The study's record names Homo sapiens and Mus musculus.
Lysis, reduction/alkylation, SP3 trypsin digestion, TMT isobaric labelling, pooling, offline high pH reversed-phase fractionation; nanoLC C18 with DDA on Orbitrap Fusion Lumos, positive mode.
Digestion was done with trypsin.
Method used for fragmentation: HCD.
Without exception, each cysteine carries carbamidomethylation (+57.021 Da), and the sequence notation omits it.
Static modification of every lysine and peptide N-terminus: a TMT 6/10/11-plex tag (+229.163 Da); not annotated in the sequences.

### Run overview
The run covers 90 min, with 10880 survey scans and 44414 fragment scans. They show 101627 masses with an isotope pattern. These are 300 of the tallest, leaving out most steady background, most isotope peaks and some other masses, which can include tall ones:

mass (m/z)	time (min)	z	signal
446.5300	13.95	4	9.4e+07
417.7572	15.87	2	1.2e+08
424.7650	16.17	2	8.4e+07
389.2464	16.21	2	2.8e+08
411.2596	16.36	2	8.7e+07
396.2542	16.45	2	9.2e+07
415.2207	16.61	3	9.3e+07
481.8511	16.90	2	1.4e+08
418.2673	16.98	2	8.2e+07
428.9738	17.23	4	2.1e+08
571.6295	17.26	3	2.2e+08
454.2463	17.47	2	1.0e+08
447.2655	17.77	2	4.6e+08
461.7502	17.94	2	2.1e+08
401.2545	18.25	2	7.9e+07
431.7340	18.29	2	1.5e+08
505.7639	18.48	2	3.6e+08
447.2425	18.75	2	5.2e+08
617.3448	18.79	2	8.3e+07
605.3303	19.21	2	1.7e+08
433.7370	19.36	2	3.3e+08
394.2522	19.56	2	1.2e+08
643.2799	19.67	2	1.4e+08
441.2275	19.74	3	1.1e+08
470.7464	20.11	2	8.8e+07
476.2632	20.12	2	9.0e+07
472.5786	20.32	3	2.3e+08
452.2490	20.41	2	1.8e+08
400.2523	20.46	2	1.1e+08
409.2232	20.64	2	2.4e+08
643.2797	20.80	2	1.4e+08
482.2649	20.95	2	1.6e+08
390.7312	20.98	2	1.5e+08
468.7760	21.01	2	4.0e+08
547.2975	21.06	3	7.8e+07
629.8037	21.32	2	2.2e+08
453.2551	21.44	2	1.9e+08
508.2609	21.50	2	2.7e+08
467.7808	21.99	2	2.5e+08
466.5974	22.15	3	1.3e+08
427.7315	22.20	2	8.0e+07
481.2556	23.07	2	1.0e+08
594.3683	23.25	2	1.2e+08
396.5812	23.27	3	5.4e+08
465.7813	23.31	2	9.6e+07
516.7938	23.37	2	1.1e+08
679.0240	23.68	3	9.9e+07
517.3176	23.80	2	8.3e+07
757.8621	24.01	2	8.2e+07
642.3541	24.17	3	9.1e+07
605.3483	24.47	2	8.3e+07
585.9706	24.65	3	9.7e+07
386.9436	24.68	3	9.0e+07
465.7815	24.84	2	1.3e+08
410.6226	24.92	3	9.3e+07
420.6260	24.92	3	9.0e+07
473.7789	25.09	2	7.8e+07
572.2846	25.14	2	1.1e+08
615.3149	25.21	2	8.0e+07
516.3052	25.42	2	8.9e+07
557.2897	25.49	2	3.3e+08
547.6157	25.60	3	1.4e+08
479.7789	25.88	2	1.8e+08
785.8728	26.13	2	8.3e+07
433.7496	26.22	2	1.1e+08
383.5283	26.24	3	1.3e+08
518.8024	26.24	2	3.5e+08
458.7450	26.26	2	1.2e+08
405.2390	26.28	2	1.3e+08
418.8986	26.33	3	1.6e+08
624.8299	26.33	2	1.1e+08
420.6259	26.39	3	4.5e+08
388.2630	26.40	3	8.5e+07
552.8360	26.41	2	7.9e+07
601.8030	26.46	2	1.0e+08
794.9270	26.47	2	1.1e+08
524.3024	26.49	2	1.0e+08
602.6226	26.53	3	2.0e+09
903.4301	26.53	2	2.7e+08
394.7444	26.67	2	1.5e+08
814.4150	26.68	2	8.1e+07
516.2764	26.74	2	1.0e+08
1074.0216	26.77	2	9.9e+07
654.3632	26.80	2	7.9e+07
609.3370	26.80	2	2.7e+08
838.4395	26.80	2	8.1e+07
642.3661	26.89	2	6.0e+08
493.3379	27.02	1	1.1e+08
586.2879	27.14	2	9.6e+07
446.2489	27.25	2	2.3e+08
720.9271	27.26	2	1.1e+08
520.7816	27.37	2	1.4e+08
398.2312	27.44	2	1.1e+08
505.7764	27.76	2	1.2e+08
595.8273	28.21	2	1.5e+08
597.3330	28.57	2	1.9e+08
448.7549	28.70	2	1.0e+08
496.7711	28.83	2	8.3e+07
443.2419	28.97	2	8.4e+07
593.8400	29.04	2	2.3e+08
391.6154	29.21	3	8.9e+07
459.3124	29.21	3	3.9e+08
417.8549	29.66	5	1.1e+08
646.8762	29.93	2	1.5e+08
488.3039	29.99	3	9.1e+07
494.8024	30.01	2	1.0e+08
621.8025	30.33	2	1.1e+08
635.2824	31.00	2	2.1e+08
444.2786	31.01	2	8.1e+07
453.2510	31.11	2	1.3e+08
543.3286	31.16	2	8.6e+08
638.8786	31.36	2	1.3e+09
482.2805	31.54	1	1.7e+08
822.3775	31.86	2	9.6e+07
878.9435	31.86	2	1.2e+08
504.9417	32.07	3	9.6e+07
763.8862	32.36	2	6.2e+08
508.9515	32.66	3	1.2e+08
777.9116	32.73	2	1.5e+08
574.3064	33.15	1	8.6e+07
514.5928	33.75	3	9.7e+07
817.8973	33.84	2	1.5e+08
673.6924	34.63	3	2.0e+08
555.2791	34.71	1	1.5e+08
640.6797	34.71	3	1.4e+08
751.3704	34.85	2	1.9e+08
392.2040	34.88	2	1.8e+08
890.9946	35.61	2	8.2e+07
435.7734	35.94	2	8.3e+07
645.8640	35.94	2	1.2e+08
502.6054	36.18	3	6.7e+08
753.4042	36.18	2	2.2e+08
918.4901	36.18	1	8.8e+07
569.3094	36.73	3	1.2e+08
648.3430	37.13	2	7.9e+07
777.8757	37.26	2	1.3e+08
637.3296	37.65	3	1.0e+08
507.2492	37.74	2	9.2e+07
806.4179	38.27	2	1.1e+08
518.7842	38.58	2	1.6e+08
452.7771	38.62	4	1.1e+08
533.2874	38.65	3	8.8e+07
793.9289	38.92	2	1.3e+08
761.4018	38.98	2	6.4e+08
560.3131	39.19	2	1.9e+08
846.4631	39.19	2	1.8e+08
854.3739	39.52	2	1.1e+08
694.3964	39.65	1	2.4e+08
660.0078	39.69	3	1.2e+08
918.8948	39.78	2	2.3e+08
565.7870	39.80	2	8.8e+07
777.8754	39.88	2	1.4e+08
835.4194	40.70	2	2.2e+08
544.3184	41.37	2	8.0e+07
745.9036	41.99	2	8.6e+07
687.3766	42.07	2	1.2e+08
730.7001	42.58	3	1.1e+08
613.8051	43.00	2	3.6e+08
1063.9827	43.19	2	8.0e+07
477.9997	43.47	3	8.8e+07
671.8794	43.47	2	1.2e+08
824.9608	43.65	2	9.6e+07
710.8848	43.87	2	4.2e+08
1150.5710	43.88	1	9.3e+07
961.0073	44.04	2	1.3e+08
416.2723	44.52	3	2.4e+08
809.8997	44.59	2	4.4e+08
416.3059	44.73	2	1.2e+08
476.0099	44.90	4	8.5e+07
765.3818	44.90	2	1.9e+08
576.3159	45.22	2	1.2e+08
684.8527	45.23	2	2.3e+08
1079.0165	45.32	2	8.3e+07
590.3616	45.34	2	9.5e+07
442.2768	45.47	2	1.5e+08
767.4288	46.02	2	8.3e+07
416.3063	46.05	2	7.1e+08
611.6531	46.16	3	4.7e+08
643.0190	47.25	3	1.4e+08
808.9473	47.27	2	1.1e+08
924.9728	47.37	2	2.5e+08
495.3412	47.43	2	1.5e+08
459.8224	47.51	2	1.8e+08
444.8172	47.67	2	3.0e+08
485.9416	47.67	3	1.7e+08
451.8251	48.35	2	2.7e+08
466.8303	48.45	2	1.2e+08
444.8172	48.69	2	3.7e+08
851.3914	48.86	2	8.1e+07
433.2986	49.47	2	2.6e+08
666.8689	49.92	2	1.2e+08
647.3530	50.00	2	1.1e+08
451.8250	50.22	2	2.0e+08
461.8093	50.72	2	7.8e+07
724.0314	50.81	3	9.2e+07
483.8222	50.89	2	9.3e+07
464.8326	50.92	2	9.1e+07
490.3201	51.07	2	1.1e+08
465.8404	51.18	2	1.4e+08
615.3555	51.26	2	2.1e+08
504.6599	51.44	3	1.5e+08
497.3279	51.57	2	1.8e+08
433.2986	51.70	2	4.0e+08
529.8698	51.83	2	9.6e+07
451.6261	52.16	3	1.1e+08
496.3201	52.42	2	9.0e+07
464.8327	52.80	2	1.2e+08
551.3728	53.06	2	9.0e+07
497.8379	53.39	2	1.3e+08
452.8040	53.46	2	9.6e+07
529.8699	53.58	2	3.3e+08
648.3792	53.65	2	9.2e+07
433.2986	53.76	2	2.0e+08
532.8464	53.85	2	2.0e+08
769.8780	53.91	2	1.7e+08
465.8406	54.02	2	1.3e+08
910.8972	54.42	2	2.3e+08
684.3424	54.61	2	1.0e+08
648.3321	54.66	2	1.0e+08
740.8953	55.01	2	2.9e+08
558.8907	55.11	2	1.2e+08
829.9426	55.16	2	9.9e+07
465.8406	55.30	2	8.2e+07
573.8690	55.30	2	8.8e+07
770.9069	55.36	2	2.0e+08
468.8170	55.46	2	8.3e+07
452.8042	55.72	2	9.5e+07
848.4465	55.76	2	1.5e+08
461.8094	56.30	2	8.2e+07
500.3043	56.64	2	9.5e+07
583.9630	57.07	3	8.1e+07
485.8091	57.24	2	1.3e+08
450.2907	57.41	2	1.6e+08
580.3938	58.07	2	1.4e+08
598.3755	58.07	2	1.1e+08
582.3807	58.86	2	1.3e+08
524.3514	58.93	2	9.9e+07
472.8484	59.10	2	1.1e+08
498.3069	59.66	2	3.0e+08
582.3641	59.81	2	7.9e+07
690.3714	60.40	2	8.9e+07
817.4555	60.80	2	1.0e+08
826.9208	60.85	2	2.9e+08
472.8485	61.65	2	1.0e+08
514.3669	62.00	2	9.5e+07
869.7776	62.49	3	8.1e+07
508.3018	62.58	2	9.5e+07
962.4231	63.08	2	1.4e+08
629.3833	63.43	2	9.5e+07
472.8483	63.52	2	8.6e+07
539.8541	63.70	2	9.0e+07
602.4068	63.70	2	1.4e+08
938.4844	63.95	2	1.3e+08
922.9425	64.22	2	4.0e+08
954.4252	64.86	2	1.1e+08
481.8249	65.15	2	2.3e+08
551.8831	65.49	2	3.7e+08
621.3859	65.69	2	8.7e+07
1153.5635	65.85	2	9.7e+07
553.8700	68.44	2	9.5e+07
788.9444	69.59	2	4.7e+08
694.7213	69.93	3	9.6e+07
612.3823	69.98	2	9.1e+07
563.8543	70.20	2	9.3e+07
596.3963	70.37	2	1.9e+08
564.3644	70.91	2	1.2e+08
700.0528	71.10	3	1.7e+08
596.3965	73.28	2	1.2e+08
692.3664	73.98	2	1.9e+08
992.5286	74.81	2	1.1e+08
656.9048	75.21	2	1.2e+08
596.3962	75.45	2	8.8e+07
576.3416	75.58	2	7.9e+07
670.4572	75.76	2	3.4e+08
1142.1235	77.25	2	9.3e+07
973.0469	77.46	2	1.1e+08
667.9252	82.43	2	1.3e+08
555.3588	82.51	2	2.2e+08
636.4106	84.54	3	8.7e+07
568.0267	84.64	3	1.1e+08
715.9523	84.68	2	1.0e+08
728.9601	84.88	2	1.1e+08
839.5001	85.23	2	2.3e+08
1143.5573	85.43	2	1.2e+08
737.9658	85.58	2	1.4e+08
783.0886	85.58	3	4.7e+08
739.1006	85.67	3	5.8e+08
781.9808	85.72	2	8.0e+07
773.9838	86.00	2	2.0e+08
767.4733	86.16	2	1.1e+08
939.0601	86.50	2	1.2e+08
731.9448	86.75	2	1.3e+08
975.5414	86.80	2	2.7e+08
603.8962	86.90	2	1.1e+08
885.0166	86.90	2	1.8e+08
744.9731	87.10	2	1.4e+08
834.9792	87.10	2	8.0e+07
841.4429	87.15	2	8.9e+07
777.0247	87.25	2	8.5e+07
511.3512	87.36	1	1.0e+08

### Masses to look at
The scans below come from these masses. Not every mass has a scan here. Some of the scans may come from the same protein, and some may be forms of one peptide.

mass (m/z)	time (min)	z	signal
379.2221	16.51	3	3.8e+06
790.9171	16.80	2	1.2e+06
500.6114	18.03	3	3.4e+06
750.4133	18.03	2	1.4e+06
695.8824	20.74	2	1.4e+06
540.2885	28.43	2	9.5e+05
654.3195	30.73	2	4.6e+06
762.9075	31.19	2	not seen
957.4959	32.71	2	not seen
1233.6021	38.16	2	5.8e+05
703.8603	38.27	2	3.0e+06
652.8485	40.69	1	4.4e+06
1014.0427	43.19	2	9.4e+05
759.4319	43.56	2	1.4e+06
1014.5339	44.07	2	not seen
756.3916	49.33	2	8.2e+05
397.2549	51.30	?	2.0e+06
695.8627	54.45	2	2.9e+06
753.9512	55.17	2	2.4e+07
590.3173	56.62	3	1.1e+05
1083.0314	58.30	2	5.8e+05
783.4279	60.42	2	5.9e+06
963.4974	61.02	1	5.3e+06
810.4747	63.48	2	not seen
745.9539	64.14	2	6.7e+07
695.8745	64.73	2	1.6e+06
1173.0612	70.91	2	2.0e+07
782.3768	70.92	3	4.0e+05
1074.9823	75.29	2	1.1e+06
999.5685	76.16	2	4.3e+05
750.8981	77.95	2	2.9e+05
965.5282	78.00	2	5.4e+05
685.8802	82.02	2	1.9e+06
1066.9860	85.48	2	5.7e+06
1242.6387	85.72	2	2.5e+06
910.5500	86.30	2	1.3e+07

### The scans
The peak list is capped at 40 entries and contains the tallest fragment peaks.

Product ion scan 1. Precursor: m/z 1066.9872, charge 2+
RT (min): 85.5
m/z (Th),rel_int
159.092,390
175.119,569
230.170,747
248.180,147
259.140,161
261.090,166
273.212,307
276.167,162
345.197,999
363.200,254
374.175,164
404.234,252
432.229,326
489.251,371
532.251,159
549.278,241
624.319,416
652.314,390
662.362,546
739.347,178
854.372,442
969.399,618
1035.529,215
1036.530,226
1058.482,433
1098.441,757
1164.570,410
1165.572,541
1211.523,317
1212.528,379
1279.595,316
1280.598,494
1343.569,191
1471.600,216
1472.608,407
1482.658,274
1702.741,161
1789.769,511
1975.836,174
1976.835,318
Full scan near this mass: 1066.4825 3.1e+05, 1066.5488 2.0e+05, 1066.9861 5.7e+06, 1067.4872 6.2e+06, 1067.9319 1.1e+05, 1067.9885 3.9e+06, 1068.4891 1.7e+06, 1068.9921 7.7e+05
Explained peaks: 175.119 y1 | 276.167 y2 | 363.200 y3 | 549.278 y4 | 662.362 y5 | 1035.529 y8 | 1164.570 y9 | 1279.595 y10 | 345.197 b1 | 432.229 b2 | 489.251 b3 | 652.314 b4 | 739.347 b5 | 854.372 b6 | 969.399 b7 | 1098.441 b8 | 1211.523 b9 | 1471.600 b11 | 259.140 y2-NH3 | 532.251 y4-NH3 | 404.234 a2 | 624.319 a4 | 1058.482 parent-NH3^2+ | 261.090 internal ME | 374.175 internal EIM | 159.092 imm(W) | 230.170 whole tag | 1036.530 y8 13C | 1165.572 y9 13C | 1212.528 b9 13C | 1280.598 y10 13C
Rank 1: DSGYSDDEIMELWSTR
P(correct): 99%
Could also be: n/a
Protein: Pogo transposable element with ZNF domain (Pogz, Q8BZH4)

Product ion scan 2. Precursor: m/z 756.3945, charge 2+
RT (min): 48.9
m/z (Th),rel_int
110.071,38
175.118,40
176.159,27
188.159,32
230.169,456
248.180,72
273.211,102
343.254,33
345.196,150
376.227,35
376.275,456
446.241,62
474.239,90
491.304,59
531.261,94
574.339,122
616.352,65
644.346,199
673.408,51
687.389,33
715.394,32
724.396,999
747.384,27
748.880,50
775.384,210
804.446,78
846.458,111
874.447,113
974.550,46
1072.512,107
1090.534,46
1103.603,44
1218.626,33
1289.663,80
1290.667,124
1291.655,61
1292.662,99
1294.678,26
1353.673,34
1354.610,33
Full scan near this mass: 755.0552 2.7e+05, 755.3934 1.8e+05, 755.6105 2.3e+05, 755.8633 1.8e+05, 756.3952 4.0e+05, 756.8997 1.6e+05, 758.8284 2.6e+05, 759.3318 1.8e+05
Explained peaks: 376.275 y1 | 491.304 y2 | 345.196 b1 | 474.239 b2 | 531.261 b3 | 644.346 b4 | 775.384 b5 | 874.447 b6 | 574.339 y3-CH4SO | 673.408 y4-CH4SO | 804.446 y5-CH4SO | 974.550 y7-CH4SO | 1103.603 y8-CH4SO | 1072.512 b8-CH4SO | 446.241 a2 | 616.352 a4 | 846.458 a6 | 724.396 parent-CH4SO^2+ | 747.384 parent-H2O^2+ | 230.169 whole tag
Rank 1: DEGLMVM(ox)DK
P(correct): 99%
Could also be: n/a
Protein: Aspartyl/asparaginyl beta-hydroxylase (Asph, Q8BSY0)

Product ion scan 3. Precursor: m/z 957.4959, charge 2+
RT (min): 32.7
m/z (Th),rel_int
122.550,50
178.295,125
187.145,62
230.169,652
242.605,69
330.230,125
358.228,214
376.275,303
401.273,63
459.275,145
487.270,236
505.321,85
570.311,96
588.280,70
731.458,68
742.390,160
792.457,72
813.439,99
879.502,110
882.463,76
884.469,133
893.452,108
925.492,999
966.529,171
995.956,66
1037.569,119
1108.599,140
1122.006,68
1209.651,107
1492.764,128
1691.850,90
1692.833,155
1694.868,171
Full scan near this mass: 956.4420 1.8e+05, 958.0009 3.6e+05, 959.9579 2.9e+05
Explained peaks: 376.275 y1 | 505.321 y2 | 792.457 y5 | 879.502 y6 | 966.529 y7 | 1037.569 y8 | 1108.599 y9 | 1209.651 y10 | 358.228 b1 | 487.270 b2 | 1492.764 y13-CH4SO | 570.311 b3-CH4SO | 742.390 b5-CH4SO | 884.469 b7-CH4SO | 330.230 a1 | 459.275 a2 | 925.492 parent-CH4SO^2+ | 230.169 whole tag
Rank 1: QEM(ox)ATAASSSSLEK
P(correct): 99%
Could also be: n/a
Protein: Actin, cytoplasmic 2 (Actg1, P63260) (or a close relative)

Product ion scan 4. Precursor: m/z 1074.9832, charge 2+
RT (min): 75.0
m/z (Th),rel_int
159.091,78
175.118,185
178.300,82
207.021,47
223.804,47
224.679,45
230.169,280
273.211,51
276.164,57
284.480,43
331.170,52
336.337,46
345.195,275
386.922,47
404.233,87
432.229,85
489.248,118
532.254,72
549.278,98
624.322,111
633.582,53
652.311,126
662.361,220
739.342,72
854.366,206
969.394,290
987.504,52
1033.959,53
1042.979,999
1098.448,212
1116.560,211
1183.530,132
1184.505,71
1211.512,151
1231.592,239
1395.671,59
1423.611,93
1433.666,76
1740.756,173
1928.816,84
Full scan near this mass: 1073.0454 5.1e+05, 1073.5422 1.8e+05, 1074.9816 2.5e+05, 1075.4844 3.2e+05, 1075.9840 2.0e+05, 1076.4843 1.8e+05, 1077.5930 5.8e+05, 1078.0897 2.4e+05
Compared with scan 1, this peptide measures about 15.99 Da heavier. The peaks in common include that scan's b6, b7, b8, b9, y1, y2, y4 and y5.
Explained peaks: 175.118 y1 | 276.164 y2 | 549.278 y4 | 662.361 y5 | 345.195 b1 | 432.229 b2 | 489.248 b3 | 652.311 b4 | 739.342 b5 | 854.366 b6 | 969.394 b7 | 1098.448 b8 | 1211.512 b9 | 532.254 y4-NH3 | 1116.560 y9-CH4SO | 1231.592 y10-CH4SO | 1740.756 y15-CH4SO | 404.233 a2 | 1183.530 a9 | 1042.979 parent-CH4SO^2+ | 159.091 imm(W) | 230.169 whole tag
Rank 1: DSGYSDDEIM(ox)ELWSTR
P(correct): 99%
Could also be: n/a
Protein: Pogo transposable element with ZNF domain (Pogz, Q8BZH4)

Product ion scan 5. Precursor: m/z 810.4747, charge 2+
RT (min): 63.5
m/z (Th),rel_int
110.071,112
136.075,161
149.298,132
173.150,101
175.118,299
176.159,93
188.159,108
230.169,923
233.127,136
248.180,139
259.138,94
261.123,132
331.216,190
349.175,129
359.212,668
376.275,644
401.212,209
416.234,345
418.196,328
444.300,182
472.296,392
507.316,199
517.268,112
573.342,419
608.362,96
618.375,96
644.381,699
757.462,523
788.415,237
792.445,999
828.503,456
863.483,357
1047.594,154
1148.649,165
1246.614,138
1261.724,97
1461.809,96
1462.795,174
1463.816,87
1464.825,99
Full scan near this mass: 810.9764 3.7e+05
Explained peaks: 376.275 y1 | 507.316 y2 | 608.362 y3 | 792.445 y5 | 863.483 y6 | 1047.594 y8 | 1148.649 y9 | 1261.724 y10 | 359.212 b1 | 472.296 b2 | 573.342 b3 | 644.381 b4 | 757.462 b5 | 828.503 b6 | 331.216 a1 | 444.300 a2 | 230.169 whole tag
Rank 1: EITALAPSTMK
P(correct): 99%
Could also be: n/a
Protein: Actin, cytoplasmic 2 (Actg1, P63260) (or a close relative)

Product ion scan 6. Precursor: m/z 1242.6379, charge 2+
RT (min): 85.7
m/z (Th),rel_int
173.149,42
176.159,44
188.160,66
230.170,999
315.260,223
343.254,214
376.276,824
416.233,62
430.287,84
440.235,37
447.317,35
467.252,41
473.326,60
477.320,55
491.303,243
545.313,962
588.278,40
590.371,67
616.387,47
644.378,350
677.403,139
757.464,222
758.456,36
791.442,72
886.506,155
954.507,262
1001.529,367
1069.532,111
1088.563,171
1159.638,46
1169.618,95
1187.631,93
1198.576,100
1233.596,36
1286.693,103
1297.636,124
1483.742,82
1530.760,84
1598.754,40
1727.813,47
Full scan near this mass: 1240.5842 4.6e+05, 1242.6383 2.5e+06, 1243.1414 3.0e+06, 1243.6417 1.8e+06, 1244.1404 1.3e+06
Explained peaks: 376.276 y1 | 491.303 y2 | 590.371 y3 | 677.403 y4 | 791.442 y5 | 954.507 y6 | 1069.532 y7 | 1198.576 y8 | 1297.636 y9 | 1483.742 y11 | 1598.754 y12 | 1727.813 y13 | 343.254 b1 | 430.287 b2 | 545.313 b3 | 644.378 b4 | 757.464 b5 | 886.506 b6 | 1001.529 b7 | 1088.563 b8 | 1187.631 b9 | 1286.693 b10 | 1530.760 b12 | 1169.618 b9-H2O | 315.260 a1 | 616.387 a4 | 1159.638 a9 | 230.170 whole tag
Rank 1: ISDVIEDSVVEDYNSVDK
P(correct): 99%
Could also be: n/a
Protein: Pogo transposable element with ZNF domain (Pogz, Q8BZH4)

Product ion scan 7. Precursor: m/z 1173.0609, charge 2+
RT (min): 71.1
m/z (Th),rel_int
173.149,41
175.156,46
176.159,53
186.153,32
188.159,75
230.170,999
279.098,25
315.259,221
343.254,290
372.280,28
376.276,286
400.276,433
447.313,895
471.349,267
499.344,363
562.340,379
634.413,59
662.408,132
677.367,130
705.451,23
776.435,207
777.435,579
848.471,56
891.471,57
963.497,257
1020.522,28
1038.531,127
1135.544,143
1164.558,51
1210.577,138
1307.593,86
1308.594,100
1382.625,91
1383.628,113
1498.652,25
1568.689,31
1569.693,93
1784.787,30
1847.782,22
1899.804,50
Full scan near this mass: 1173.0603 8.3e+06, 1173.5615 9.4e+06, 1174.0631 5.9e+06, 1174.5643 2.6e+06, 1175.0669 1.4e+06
Explained peaks: 376.276 y1 | 447.313 y2 | 562.340 y3 | 677.367 y4 | 776.435 y5 | 1038.531 y7 | 1210.577 y9 | 1382.625 y11 | 1568.689 y13 | 343.254 b1 | 400.276 b2 | 499.344 b3 | 662.408 b4 | 777.435 b5 | 848.471 b6 | 963.497 b7 | 1020.522 b8 | 1135.544 b9 | 1307.593 b11 | 1569.693 b13 | 315.259 a1 | 372.280 a2 | 471.349 a3 | 634.413 a4 | 1164.558 parent-NH3^2+ | 279.098 internal YD | 230.170 whole tag | 1308.594 b11 13C | 1383.628 y11 13C
Rank 1: LGVYDADGDGDFDVDDAK
P(correct): 99%
Could also be: n/a
Protein: Aspartyl/asparaginyl beta-hydroxylase (Asph, Q8BSY0)

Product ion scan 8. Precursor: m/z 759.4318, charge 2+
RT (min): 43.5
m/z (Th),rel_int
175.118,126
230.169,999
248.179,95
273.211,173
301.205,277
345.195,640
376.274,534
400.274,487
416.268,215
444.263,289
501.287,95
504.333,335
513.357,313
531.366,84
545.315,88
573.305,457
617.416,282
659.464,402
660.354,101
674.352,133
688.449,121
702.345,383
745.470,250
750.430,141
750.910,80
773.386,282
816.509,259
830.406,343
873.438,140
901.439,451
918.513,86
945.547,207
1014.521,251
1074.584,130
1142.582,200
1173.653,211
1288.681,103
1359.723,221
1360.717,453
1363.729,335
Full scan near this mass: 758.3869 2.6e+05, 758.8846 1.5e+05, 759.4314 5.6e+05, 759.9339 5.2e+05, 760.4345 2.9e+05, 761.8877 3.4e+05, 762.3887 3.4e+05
Explained peaks: 376.274 y1 | 504.333 y2 | 617.416 y3 | 688.449 y4 | 745.470 y5 | 816.509 y6 | 945.547 y7 | 1074.584 y8 | 1173.653 y9 | 345.195 b1 | 444.263 b2 | 573.305 b3 | 702.345 b4 | 773.386 b5 | 830.406 b6 | 901.439 b7 | 1014.521 b8 | 1142.582 b9 | 416.268 a2 | 545.315 a3 | 674.352 a4 | 750.430 parent-H2O^2+ | 750.910 parent-NH3^2+ | 230.169 whole tag
Rank 1: DVEEAGALQK
P(correct): 99%
Could also be: n/a
Protein: Rab proteins geranylgeranyltransferase component A 1 (Chm, Q9QXG2)

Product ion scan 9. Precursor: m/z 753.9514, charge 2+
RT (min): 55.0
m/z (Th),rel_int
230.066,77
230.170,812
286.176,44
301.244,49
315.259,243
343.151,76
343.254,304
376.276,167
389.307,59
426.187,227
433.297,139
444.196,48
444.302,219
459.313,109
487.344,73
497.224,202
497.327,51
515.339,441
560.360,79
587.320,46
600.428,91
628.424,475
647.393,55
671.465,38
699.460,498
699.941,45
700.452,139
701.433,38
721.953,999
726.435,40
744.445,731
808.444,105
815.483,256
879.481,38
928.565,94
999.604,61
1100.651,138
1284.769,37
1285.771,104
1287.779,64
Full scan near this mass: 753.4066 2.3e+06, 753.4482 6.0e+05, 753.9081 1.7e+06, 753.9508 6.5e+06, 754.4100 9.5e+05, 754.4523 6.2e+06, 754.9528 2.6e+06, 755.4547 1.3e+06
Explained peaks: 376.276 y1 | 808.444 y5 | 879.481 y6 | 343.254 b1 | 444.302 b2 | 515.339 b3 | 628.424 b4 | 699.460 b5 | 459.313 y2-CH4SO | 560.360 y3-CH4SO | 647.393 y4-CH4SO | 744.445 y5-CH4SO | 815.483 y6-CH4SO | 928.565 y7-CH4SO | 999.604 y8-CH4SO | 1100.651 y9-CH4SO | 497.327 b3-H2O | 315.259 a1 | 487.344 a3 | 600.428 a4 | 671.465 a5 | 721.953 parent-CH4SO^2+ | 286.176 internal TAL | 230.170 whole tag
Rank 1: ITALAPSTM(ox)K
P(correct): 95%
Could also be: n/a
Protein: Actin, cytoplasmic 2 (Actg1, P63260) (or a close relative)

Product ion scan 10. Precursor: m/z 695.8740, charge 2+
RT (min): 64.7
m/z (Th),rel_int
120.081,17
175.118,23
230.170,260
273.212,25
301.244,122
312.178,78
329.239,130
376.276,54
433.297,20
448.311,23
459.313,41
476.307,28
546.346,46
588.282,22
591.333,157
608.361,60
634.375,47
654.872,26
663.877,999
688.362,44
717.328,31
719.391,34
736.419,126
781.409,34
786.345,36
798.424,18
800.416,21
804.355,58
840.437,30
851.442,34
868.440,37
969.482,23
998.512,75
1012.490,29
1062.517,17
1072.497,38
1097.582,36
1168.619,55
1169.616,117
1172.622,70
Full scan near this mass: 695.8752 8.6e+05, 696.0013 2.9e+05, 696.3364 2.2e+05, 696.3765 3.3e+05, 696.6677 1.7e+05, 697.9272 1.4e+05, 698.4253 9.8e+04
Explained peaks: 376.276 y1 | 800.416 y4 | 1062.517 y6 | 329.239 b1 | 476.307 b2 | 591.333 b3 | 781.409 b4 | 868.440 b5 | 459.313 y2-CH4SO | 546.346 y3-CH4SO | 736.419 y4-CH4SO | 851.442 y5-CH4SO | 998.512 y6-CH4SO | 301.244 a1 | 448.311 a2 | 663.877 parent-CH4SO^2+ | 120.081 imm(F) | 230.170 whole tag
Rank 1: VFDW(kyn)SM(ox)K
P(correct): 90%
Could also be: n/a
Protein: Pogo transposable element with ZNF domain (Pogz, Q8BZH4)

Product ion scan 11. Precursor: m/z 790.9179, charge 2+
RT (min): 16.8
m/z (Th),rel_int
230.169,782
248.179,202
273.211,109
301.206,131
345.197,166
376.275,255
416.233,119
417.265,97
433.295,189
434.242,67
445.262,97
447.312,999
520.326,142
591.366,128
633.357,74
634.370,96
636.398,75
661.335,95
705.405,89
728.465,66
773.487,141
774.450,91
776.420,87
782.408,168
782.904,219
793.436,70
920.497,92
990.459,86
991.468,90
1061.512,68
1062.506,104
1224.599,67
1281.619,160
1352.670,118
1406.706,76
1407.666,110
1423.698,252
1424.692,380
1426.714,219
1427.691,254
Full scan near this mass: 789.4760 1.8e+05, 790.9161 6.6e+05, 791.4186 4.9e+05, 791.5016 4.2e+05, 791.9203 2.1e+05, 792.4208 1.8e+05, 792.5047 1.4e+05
Explained peaks: 376.275 y1 | 433.295 y2 | 520.326 y3 | 591.366 y4 | 705.405 y5 | 920.497 y7 | 301.206 b1 | 445.262 b3 | 661.335 b5 | 990.459 b8 | 1061.512 b9 | 273.211 a1 | 417.265 a3 | 782.408 parent-NH3^2+ | 230.169 whole tag | 782.904 parent-NH3^2+ 13C | 991.468 b8 13C
Rank 1: AGSSEQSNASGK
P(correct): 99%
Could also be: n/a
Protein: Ribosome quality control complex subunit TCF25 (Tcf25, Q8R3L2)

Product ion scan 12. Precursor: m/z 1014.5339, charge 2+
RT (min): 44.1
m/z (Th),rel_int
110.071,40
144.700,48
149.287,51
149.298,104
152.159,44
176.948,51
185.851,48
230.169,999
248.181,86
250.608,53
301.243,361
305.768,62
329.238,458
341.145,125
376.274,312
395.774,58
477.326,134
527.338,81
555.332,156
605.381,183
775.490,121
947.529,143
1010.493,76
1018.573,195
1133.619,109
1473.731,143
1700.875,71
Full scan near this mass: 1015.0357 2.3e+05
Explained peaks: 376.274 y1 | 477.326 y2 | 605.381 y3 | 775.490 y5 | 947.529 y7 | 1018.573 y8 | 1133.619 y9 | 1473.731 y12 | 329.238 b1 | 555.332 b3 | 1010.493 b7 | 301.243 a1 | 527.338 a3 | 341.145 internal EPN | 230.169 whole tag
Rank 1: VPEPNEN(deam)AGDAVQTK
P(correct): 75%
Could also be: VPEPN(deam)ENAGDAVQTK (20%)
Too few site-determining ions to place the modification firmly.
Protein: Pogo transposable element with ZNF domain (Pogz, Q8BZH4)

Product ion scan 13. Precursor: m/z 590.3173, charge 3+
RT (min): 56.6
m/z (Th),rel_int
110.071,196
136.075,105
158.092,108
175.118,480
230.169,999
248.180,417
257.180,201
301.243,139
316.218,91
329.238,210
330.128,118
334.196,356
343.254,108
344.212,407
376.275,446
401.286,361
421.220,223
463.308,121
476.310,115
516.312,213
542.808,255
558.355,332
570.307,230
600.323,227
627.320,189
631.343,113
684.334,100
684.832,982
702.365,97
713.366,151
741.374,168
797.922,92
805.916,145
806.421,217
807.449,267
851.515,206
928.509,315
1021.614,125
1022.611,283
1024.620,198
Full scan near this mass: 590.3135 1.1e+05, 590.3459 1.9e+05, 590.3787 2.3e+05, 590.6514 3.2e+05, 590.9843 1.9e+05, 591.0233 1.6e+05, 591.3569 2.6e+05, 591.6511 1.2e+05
Explained peaks: 175.118 y1 | 401.286 y3 | 516.312 y4 | 631.343 y5 | 928.509 y8 | 542.808 y9^2+ | 600.323 y10^2+ | 713.366 y12^2+ | 344.212 b1 | 570.307 b3 | 421.220 b5^2+ | 627.320 b9^2+ | 684.832 b10^2+ | 741.374 b11^2+ | 797.922 b12^2+ | 158.092 y1-NH3 | 316.218 a1 | 230.169 whole tag
Rank 1: NPEDRPSLDDIIR
P(correct): 99%
Could also be: n/a
Protein: Serine/threonine-protein kinase PLK2 (Plk2, P53351)

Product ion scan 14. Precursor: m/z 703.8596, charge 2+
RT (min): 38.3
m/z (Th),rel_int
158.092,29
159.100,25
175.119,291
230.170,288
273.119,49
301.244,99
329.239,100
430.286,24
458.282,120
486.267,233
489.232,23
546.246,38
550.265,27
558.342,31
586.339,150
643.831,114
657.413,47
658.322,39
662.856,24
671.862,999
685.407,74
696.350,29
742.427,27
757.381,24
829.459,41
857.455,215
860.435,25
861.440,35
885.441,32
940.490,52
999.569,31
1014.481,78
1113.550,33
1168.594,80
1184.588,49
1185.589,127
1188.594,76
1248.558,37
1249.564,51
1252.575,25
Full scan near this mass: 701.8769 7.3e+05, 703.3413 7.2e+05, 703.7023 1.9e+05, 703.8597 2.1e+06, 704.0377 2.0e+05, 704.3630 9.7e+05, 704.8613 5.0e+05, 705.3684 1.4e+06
Explained peaks: 175.119 y1 | 550.265 y4 | 329.239 b1 | 458.282 b2 | 586.339 b3 | 685.407 b4 | 742.427 b5 | 857.455 b6 | 158.092 y1-NH3 | 273.119 y2-NH3 | 486.267 y4-CH4SO | 757.381 y7-CH4SO | 885.441 y8-CH4SO | 1014.481 y9-CH4SO | 940.490 b7-CH4SO | 301.244 a1 | 430.286 a2 | 558.342 a3 | 657.413 a4 | 829.459 a6 | 671.862 parent-CH4SO^2+ | 230.170 whole tag
Rank 1: VEQVGDM(ox)IDR
P(correct): 99%
Could also be: n/a
Protein: Exocyst complex component 7 (Exoc7, O35250)

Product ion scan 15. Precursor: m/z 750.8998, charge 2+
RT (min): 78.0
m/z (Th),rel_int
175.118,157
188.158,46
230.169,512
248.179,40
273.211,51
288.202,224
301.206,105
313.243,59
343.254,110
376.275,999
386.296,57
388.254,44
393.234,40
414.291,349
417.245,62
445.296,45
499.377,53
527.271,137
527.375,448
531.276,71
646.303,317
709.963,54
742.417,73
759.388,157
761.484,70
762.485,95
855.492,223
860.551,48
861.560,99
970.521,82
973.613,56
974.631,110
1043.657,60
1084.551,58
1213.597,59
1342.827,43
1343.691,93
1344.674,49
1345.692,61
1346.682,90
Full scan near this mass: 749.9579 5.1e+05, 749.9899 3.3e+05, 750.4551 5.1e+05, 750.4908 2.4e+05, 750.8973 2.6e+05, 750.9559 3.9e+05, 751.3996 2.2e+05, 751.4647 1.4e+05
Explained peaks: 175.118 y1 | 288.202 y2 | 417.245 y3 | 855.492 y7 | 970.521 y8 | 531.276 b2 | 646.303 b3 | 759.388 b4 | 1084.551 b7 | 1213.597 b8 | 388.254 a1 | 230.169 whole tag
Rank 1: WDDIPVEELR
P(correct): 99%
Could also be: n/a
Protein: Leukemia inhibitory factor receptor (Lifr, P42703)

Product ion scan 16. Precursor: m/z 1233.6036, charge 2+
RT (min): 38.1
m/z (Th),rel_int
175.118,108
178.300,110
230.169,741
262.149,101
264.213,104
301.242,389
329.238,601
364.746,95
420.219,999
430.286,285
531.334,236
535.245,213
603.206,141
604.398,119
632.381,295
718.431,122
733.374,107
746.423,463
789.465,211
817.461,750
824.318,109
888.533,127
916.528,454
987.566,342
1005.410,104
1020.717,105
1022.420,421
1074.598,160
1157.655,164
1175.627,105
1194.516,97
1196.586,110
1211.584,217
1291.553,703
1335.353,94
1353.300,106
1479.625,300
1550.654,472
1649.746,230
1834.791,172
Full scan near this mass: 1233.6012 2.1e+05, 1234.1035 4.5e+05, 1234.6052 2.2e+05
Explained peaks: 175.118 y1 | 262.149 y2 | 420.219 y4 | 535.245 y5 | 824.318 y7 | 1022.420 y9 | 1291.553 y12 | 1479.625 y14 | 1649.746 y16 | 329.238 b1 | 430.286 b2 | 531.334 b3 | 632.381 b4 | 746.423 b5 | 817.461 b6 | 916.528 b7 | 987.566 b8 | 1074.598 b9 | 301.242 a1 | 718.431 a5 | 789.465 a6 | 888.533 a7 | 603.206 internal PTCED | 230.169 whole tag
Rank 1: VTTTNAVASTPATPTCEDASSR
P(correct): 99%
Could also be: n/a
Protein: DDB1- and CUL4-associated factor 5 (Dcaf5, Q80T85)

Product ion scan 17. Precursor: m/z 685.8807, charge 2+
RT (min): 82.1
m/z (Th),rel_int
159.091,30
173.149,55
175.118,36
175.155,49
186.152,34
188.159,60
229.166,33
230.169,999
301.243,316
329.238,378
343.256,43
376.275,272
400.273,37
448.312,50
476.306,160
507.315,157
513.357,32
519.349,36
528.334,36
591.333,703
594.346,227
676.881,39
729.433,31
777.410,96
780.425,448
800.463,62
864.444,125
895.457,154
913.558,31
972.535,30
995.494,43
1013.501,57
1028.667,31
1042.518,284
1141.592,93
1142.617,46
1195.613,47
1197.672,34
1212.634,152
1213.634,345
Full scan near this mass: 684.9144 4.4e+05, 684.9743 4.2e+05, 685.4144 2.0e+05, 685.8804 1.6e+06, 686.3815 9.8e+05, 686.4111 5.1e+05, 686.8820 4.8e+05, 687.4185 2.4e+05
Against scan 10, the neutral mass is about 19.99 Da lighter. Shared peaks include scan 10's b1, b2, b3 and y1. Shifted by that mass: that scan's y4 to 780.425, y6 to 1042.518.
Explained peaks: 376.275 y1 | 507.315 y2 | 594.346 y3 | 780.425 y4 | 895.457 y5 | 1042.518 y6 | 329.238 b1 | 476.306 b2 | 591.333 b3 | 777.410 b4 | 864.444 b5 | 301.243 a1 | 448.312 a2 | 676.881 parent-H2O^2+ | 159.091 imm(W) | 230.169 whole tag
Rank 1: VFDWSMK
P(correct): 99%
Could also be: n/a
Protein: Pogo transposable element with ZNF domain (Pogz, Q8BZH4)

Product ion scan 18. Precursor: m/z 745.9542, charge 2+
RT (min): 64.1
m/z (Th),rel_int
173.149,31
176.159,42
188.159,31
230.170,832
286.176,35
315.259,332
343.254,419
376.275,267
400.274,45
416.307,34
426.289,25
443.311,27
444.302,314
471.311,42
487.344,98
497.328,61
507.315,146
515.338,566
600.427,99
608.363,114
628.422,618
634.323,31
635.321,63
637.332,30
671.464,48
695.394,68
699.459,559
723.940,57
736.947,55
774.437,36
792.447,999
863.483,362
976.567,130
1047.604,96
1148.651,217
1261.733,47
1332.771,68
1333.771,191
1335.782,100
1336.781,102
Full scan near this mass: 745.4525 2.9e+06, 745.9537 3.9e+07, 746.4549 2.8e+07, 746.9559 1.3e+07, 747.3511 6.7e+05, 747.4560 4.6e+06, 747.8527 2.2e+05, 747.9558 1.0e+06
Compared with scan 9, the neutral mass is about 15.99 Da lighter. Recurring here: scan 9's b1, b2, b3, b4, b5 and y1. Moved by the same mass: scan 9's y5 to 792.447, y6 to 863.483.
Explained peaks: 376.275 y1 | 507.315 y2 | 608.363 y3 | 695.394 y4 | 792.447 y5 | 863.483 y6 | 976.567 y7 | 1047.604 y8 | 1148.651 y9 | 343.254 b1 | 444.302 b2 | 515.338 b3 | 628.422 b4 | 699.459 b5 | 774.437 y5-H2O | 426.289 b2-H2O | 497.328 b3-H2O | 315.259 a1 | 416.307 a2 | 487.344 a3 | 600.427 a4 | 671.464 a5 | 736.947 parent-H2O^2+ | 286.176 internal TAL | 230.170 whole tag
Rank 1: ITALAPSTMK
P(correct): 99%
Could also be: n/a
Protein: Actin, cytoplasmic 2 (Actg1, P63260) (or a close relative)

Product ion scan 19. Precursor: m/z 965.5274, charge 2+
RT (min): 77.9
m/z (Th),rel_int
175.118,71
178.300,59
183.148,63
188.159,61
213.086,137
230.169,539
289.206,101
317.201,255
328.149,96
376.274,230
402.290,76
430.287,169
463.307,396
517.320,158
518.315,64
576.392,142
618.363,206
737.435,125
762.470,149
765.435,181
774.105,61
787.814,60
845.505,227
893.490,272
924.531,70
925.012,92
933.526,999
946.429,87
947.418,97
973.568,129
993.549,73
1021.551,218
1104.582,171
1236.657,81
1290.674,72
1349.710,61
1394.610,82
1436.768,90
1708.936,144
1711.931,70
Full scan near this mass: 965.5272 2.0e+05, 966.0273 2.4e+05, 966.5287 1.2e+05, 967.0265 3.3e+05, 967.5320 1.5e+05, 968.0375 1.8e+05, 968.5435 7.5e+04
Explained peaks: 376.274 y1 | 463.307 y2 | 576.392 y3 | 762.470 y4 | 317.201 b1 | 430.287 b2 | 517.320 b3 | 618.363 b4 | 765.435 b5 | 893.490 b6 | 1021.551 b7 | 845.505 y5-CH4SO | 973.568 y6-CH4SO | 1436.768 y10-CH4SO | 1104.582 b8-CH4SO | 289.206 a1 | 402.290 a2 | 737.435 a5 | 993.549 a7 | 933.526 parent-CH4SO^2+ | 230.169 whole tag
Rank 1: SLSTFQQM(ox)WISK
P(correct): 99%
Could also be: n/a
Protein: Actin, cytoplasmic 2 (Actg1, P63260) (or a close relative)

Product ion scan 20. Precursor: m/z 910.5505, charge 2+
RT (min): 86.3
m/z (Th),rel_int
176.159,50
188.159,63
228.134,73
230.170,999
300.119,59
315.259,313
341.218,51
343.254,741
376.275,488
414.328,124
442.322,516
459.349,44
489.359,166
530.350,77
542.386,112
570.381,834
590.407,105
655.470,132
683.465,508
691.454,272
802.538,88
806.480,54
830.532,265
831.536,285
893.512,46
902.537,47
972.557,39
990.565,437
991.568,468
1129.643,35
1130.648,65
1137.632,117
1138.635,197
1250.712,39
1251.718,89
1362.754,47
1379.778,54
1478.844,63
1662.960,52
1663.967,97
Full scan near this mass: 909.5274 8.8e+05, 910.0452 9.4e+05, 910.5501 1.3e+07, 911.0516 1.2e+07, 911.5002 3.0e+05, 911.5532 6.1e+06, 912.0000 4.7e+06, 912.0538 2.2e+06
Explained peaks: 376.275 y1 | 489.359 y2 | 590.407 y3 | 691.454 y4 | 806.480 y5 | 893.512 y6 | 990.565 y7 | 1137.632 y8 | 1250.712 y9 | 343.254 b1 | 442.322 b2 | 570.381 b3 | 683.465 b4 | 830.532 b5 | 1129.643 b8 | 972.557 y7-H2O | 315.259 a1 | 414.328 a2 | 542.386 a3 | 655.470 a4 | 802.538 a5 | 228.134 internal VQ | 300.119 internal PSD | 341.218 internal VQL | 230.170 whole tag | 991.568 y7 13C
Rank 1: LVQLFPSDTTLK
P(correct): 99%
Could also be: n/a
Protein: Aspartyl/asparaginyl beta-hydroxylase (Asph, Q8BSY0)

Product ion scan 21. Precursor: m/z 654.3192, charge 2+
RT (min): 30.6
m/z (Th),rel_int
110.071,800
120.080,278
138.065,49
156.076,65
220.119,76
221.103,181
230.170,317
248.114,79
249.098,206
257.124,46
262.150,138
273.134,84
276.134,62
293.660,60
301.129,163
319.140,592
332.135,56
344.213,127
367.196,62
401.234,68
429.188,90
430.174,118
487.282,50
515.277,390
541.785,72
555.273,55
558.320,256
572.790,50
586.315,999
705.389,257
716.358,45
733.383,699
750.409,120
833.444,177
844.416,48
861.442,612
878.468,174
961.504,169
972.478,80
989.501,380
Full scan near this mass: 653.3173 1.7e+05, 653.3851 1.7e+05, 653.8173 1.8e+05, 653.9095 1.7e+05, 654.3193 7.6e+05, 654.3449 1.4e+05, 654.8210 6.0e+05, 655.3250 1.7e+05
Explained peaks: 319.140 y2 | 344.213 b1 | 401.234 b2 | 515.277 b3 | 586.315 b4 | 733.383 b5 | 861.442 b6 | 989.501 b7 | 301.129 y2-H2O | 429.188 y3-H2O | 430.174 y3-NH3 | 716.358 b5-NH3 | 844.416 b6-NH3 | 972.478 b7-NH3 | 555.273 b8-NH3^2+ | 487.282 a3 | 558.320 a4 | 705.389 a5 | 833.444 a6 | 961.504 a7 | 257.124 internal QQ | 276.134 internal FQ | 110.071 imm(H) | 120.080 imm(F) | 230.170 whole tag
Rank 1: NGNAFQQHY
P(correct): 99%
Could also be: n/a
Protein: Pogo transposable element with ZNF domain (Pogz, Q8BZH4)

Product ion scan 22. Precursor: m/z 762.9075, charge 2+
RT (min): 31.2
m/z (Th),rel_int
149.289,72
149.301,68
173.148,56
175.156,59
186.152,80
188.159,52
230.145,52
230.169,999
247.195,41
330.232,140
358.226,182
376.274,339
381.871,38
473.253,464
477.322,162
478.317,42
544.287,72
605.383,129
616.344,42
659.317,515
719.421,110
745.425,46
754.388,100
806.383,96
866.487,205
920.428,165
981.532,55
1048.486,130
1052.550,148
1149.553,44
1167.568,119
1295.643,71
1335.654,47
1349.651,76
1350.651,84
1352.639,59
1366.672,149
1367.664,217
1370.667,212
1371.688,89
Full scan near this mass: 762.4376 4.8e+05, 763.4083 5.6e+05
Explained peaks: 376.274 y1 | 477.322 y2 | 605.383 y3 | 719.421 y4 | 866.487 y5 | 1052.550 y7 | 1167.568 y8 | 358.226 b1 | 473.253 b2 | 544.287 b3 | 659.317 b4 | 806.383 b5 | 920.428 b6 | 1048.486 b7 | 330.232 a1 | 754.388 parent-NH3^2+ | 230.169 whole tag
Rank 1: QDADFNQTK
P(correct): 99%
Could also be: n/a
Protein: BCLAF1 and THRAP3 family member 3 (Bclaf3, A2AG58)

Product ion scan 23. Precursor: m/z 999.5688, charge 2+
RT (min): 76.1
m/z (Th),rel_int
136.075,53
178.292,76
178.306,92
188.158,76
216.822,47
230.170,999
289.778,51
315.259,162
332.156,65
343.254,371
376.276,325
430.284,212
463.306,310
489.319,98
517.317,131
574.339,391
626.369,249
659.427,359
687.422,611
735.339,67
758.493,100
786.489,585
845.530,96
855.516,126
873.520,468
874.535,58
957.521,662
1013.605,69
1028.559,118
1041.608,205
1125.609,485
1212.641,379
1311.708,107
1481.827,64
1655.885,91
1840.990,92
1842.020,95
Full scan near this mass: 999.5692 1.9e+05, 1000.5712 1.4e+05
Explained peaks: 376.276 y1 | 463.306 y2 | 626.369 y3 | 957.521 y6 | 1028.559 y7 | 1125.609 y8 | 1212.641 y9 | 1311.708 y10 | 1481.827 y12 | 1655.885 y14 | 343.254 b1 | 430.284 b2 | 517.317 b3 | 574.339 b4 | 687.422 b5 | 786.489 b6 | 873.520 b7 | 1041.608 b9 | 855.516 b7-H2O | 315.259 a1 | 489.319 a3 | 659.427 a5 | 758.493 a6 | 845.530 a7 | 136.075 imm(Y) | 230.170 whole tag
Rank 1: LSSGLVSPAPSFYSK
P(correct): 99%
Could also be: n/a
Protein: Zinc finger homeobox protein 3 (Zfhx3, Q61329)

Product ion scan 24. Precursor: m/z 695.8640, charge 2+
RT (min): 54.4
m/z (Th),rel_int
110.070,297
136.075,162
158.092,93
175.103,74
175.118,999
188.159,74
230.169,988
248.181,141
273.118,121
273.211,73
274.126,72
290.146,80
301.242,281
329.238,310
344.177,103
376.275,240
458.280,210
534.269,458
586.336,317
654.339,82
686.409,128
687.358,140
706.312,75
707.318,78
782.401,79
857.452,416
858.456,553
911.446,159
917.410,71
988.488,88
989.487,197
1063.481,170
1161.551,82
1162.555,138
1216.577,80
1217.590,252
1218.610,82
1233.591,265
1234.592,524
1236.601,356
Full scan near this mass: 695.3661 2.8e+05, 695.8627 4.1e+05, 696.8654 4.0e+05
Against scan 14, this peptide measures about 15.99 Da lighter. Shared peaks include scan 14's b1, b2, b3, b6 and y1. Moved by the same mass: scan 14's y4 to 534.269.
Explained peaks: 175.118 y1 | 290.146 y2 | 534.269 y4 | 706.312 y6 | 329.238 b1 | 458.280 b2 | 586.336 b3 | 857.452 b6 | 988.488 b7 | 158.092 y1-NH3 | 273.118 y2-NH3 | 301.242 a1 | 230.169 whole tag
Rank 1: VEQVGDMIDR
P(correct): 99%
Could also be: n/a
Protein: Exocyst complex component 7 (Exoc7, O35250)

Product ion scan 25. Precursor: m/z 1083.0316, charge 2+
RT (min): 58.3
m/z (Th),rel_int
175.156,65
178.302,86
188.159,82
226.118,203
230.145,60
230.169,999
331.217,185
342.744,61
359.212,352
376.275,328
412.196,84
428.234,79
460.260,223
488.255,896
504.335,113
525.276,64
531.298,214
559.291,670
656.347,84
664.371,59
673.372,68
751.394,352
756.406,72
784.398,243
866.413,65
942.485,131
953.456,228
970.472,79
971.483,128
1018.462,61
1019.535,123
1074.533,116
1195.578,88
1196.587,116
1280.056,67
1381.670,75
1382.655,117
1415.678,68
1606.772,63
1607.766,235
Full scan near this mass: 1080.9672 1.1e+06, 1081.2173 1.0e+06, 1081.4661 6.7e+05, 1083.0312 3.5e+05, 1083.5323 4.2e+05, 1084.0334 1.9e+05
Explained peaks: 376.275 y1 | 504.335 y2 | 664.371 y3 | 751.394 y4 | 866.413 y5 | 953.456 y6 | 1195.578 y8 | 1381.670 y9 | 1606.772 y11 | 359.212 b1 | 488.255 b2 | 559.291 b3 | 656.347 b4 | 784.398 b5 | 970.472 b6 | 331.217 a1 | 460.260 a2 | 531.298 a3 | 756.406 a5 | 942.485 a6 | 1074.533 parent-NH3^2+ | 226.118 internal PQ | 412.196 internal PQW | 230.169 whole tag | 1196.587 y8 13C
Rank 1: EEAPQWLESDSCQK
P(correct): 99%
Could also be: n/a
Protein: WD repeat and FYVE domain-containing protein 1 (Wdfy1, E9Q4P1)

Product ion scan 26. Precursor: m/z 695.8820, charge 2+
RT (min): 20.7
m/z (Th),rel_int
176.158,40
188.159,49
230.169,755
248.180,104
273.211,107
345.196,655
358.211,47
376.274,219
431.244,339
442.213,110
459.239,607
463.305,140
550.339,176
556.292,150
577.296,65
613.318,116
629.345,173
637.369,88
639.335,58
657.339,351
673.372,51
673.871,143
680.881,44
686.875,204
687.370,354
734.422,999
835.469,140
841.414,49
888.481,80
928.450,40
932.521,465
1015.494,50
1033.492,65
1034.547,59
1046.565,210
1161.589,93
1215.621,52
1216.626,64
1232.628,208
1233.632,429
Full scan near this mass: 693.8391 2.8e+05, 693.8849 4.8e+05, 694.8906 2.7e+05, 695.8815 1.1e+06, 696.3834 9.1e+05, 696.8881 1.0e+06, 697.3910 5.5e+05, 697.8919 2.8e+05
Explained peaks: 376.274 y1 | 463.305 y2 | 550.339 y3 | 637.369 y4 | 734.422 y5 | 835.469 y6 | 932.521 y7 | 1046.565 y8 | 345.196 b1 | 459.239 b2 | 556.292 b3 | 657.339 b4 | 841.414 b6 | 928.450 b7 | 1015.494 b8 | 442.213 b2-NH3 | 431.244 a2 | 629.345 a4 | 686.875 parent-H2O^2+ | 687.370 parent-NH3^2+ | 230.169 whole tag
Rank 1: DNPTPSSSK
P(correct): 99%
Could also be: n/a
Protein: DDB1- and CUL4-associated factor 5 (Dcaf5, Q80T85)

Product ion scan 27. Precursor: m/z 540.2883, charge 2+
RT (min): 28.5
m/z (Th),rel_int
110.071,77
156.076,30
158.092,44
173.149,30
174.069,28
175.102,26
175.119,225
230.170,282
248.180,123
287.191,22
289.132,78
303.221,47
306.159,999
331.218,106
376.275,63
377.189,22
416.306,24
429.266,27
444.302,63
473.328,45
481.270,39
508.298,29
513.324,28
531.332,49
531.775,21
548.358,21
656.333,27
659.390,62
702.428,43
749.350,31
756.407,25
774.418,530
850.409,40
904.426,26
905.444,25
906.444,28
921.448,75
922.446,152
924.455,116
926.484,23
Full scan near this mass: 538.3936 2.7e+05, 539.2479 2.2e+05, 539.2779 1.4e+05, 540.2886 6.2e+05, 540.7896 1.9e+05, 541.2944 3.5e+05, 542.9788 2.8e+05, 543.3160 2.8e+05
Explained peaks: 175.119 y1 | 306.159 y2 | 331.218 b1 | 444.302 b2 | 531.332 b3 | 659.390 b4 | 774.418 b5 | 158.092 y1-NH3 | 289.132 y2-NH3 | 513.324 b3-H2O | 756.407 b5-H2O | 303.221 a1 | 416.306 a2 | 531.775 parent-NH3^2+ | 230.170 whole tag
Rank 1: TLSQDMR
P(correct): 99%
Could also be: n/a
Protein: Multivesicular body subunit 12A (Mvb12a, Q78HU3)

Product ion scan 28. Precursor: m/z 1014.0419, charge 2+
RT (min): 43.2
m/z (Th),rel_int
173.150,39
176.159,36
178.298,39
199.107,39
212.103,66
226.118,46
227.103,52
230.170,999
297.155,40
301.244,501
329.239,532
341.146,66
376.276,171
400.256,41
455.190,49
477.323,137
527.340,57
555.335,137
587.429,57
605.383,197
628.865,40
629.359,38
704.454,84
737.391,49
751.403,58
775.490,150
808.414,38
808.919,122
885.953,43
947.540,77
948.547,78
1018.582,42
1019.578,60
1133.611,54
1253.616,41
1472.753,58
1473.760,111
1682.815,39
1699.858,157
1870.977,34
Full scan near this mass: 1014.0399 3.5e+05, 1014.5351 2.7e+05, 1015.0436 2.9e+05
Explained peaks: 376.276 y1 | 477.323 y2 | 605.383 y3 | 704.454 y4 | 775.490 y5 | 947.540 y7 | 1018.582 y8 | 1472.753 y12 | 329.239 b1 | 555.335 b3 | 301.244 a1 | 527.340 a3 | 199.107 internal PE-CO | 212.103 internal PN | 227.103 internal PE | 341.146 internal EPN | 455.190 internal PNEN | 230.170 whole tag | 948.547 y7 13C
Rank 1: VPEPNENAGDAVQTK
P(correct): 99%
Could also be: n/a
Protein: Pogo transposable element with ZNF domain (Pogz, Q8BZH4)

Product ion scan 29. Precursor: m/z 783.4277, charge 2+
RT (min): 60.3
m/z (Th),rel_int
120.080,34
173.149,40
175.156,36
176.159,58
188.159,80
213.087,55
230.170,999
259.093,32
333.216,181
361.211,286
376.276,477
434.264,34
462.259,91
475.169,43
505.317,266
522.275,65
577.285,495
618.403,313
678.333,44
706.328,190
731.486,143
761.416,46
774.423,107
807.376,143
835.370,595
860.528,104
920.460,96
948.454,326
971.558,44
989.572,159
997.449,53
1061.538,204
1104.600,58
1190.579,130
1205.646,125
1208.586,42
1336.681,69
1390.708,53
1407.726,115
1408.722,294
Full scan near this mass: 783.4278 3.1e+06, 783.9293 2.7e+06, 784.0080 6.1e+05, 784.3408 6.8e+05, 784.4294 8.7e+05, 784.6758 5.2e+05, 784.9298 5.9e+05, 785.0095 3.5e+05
Explained peaks: 376.276 y1 | 505.317 y2 | 618.403 y3 | 731.486 y4 | 860.528 y5 | 989.572 y6 | 1104.600 y7 | 1205.646 y8 | 361.211 b1 | 462.259 b2 | 577.285 b3 | 706.328 b4 | 835.370 b5 | 948.454 b6 | 1061.538 b7 | 1190.579 b8 | 971.558 y6-H2O | 333.216 a1 | 434.264 a2 | 678.333 a4 | 807.376 a5 | 920.460 a6 | 774.423 parent-H2O^2+ | 259.093 internal EE | 475.169 internal TDEE | 230.170 whole tag
Rank 1: MTDEEILEK
P(correct): 99%
Could also be: n/a
Protein: Serine/threonine-protein kinase PAK 3 (Pak3, Q61036)

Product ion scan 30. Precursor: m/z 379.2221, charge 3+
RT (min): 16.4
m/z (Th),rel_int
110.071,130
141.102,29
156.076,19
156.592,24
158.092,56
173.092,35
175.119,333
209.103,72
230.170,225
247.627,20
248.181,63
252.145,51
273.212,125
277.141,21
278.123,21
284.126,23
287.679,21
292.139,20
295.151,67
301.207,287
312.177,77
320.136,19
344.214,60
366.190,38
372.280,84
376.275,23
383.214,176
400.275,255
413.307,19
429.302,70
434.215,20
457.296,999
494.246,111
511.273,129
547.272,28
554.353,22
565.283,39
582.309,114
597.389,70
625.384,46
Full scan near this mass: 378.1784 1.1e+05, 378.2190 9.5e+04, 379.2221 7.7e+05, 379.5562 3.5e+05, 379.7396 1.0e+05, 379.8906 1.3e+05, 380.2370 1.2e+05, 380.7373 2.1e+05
Explained peaks: 175.119 y1 | 312.177 y2 | 156.592 y2^2+ | 383.214 y3 | 511.273 y4 | 582.309 y5 | 301.207 b1 | 400.275 b2 | 457.296 b3 | 554.353 b4 | 625.384 b5 | 158.092 y1-NH3 | 295.151 y2-NH3 | 366.190 y3-NH3 | 494.246 y4-NH3 | 247.627 y4-NH3^2+ | 565.283 y5-NH3 | 273.212 a1 | 372.280 a2 | 429.302 a3 | 597.389 a5 | 209.103 internal AH | 110.071 imm(H) | 230.170 whole tag
Rank 1: AVGPAQAHR
P(correct): 99%
Could also be: n/a
Protein: Zinc finger homeobox protein 3 (Zfhx3, Q61329)

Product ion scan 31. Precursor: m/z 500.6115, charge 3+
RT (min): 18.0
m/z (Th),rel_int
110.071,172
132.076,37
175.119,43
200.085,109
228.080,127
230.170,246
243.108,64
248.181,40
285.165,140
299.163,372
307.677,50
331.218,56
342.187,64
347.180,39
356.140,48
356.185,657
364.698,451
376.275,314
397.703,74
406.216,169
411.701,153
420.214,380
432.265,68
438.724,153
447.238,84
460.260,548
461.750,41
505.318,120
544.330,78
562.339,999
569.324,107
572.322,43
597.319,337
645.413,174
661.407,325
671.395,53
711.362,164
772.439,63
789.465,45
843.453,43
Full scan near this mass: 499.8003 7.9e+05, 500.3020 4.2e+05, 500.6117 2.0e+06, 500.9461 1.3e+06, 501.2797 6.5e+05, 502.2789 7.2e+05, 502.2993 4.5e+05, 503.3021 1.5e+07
Explained peaks: 376.275 y1 | 505.318 y2 | 562.339 y3 | 661.407 y4 | 789.465 y5 | 331.218 b1 | 460.260 b2 | 597.319 b3 | 299.163 b3^2+ | 711.362 b4 | 356.185 b4^2+ | 420.214 b5^2+ | 544.330 y3-H2O | 772.439 y5-NH3 | 347.180 b4-H2O^2+ | 411.701 b5-NH3^2+ | 432.265 a2 | 569.324 a3 | 243.108 internal NQ | 110.071 imm(H) | 230.170 whole tag
Rank 1: TEHNQVGEK
P(correct): 99%
Could also be: n/a
Protein: Isoform Gamma of Lamina-associated polypeptide 2, isoforms beta/delta/epsilon/gamma (Tmpo, Q61029-4)

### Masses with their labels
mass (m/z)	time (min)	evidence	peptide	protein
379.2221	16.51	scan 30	AVGPAQAHR	Zfhx3
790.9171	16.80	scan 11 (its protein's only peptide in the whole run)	AGSSEQSNASGK	Tcf25 (rests on one peptide)
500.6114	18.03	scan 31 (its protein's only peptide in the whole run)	TEHNQVGEK	Tmpo (rests on one peptide)
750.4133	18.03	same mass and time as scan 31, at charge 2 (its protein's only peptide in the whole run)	TEHNQVGEK	Tmpo (rests on one peptide)
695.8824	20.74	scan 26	DNPTPSSSK	Dcaf5
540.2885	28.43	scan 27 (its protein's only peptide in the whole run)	TLSQDMR	Mvb12a (rests on one peptide)
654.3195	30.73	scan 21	NGNAFQQHY	Pogz
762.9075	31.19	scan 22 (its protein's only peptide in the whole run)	QDADFNQTK	Bclaf3 (rests on one peptide)
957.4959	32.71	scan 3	QEM(ox)ATAASSSSLEK	Actg1 (or a close relative)
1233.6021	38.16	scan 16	VTTTNAVASTPATPTCEDASSR	Dcaf5
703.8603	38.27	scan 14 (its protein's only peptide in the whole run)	VEQVGDM(ox)IDR	Exoc7 (rests on one peptide)
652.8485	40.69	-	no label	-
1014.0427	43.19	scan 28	VPEPNENAGDAVQTK	Pogz
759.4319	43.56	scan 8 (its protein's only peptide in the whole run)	DVEEAGALQK	Chm (rests on one peptide)
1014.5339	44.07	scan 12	VPEPNEN(deam)AGDAVQTK (site uncertain)	Pogz
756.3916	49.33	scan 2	DEGLMVM(ox)DK	Asph
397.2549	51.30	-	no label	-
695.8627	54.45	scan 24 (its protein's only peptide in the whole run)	VEQVGDMIDR	Exoc7 (rests on one peptide)
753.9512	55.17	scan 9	ITALAPSTM(ox)K	Actg1 (or a close relative)
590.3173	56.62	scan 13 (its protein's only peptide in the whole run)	NPEDRPSLDDIIR	Plk2 (rests on one peptide)
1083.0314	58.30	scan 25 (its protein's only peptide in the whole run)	EEAPQWLESDSCQK	Wdfy1 (rests on one peptide)
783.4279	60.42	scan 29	MTDEEILEK	Pak3
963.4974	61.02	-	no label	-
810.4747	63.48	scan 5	EITALAPSTMK	Actg1 (or a close relative)
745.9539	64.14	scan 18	ITALAPSTMK	Actg1 (or a close relative)
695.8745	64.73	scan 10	VFDW(kyn)SM(ox)K	Pogz
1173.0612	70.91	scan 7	LGVYDADGDGDFDVDDAK	Asph
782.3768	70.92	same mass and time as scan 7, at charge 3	LGVYDADGDGDFDVDDAK	Asph
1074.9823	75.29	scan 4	DSGYSDDEIM(ox)ELWSTR	Pogz
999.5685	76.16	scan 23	LSSGLVSPAPSFYSK	Zfhx3
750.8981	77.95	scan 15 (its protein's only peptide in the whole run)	WDDIPVEELR	Lifr (rests on one peptide)
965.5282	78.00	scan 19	SLSTFQQM(ox)WISK	Actg1 (or a close relative)
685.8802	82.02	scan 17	VFDWSMK	Pogz
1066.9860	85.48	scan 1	DSGYSDDEIMELWSTR	Pogz
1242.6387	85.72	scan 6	ISDVIEDSVVEDYNSVDK	Pogz
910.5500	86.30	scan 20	LVQLFPSDTTLK	Asph

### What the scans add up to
- Scans 1, 4, 6, 10, 12, 17, 21 and 28: 5 peptides of Pogo transposable element with ZNF domain (Pogz, Q8BZH4). These scans cover residues 21-38, 447-461, 627-635, 861-867 and 1192-1207 of its 1409 residues.
- Scans 2, 7 and 20: 3 peptides of Aspartyl/asparaginyl beta-hydroxylase (Asph, Q8BSY0). These scans cover residues 96-113, 429-440 and 582-590 of its 741 residues.
- Scans 3, 5, 9, 18 and 19: 4 peptides of Actin, cytoplasmic 2 (Actg1, P63260). These scans cover residues 225-238, 316-326 and 348-359 of its 375 residues. Each could also come from a close relative.
- Scans 16 and 26: 2 peptides of DDB1- and CUL4-associated factor 5 (Dcaf5, Q80T85). These scans cover residues 488-509 and 700-708 of its 946 residues.
- Scans 23 and 30: 2 peptides of Zinc finger homeobox protein 3 (Zfhx3, Q61329). These scans cover residues 2712-2720 and 2898-2912 of its 3726 residues.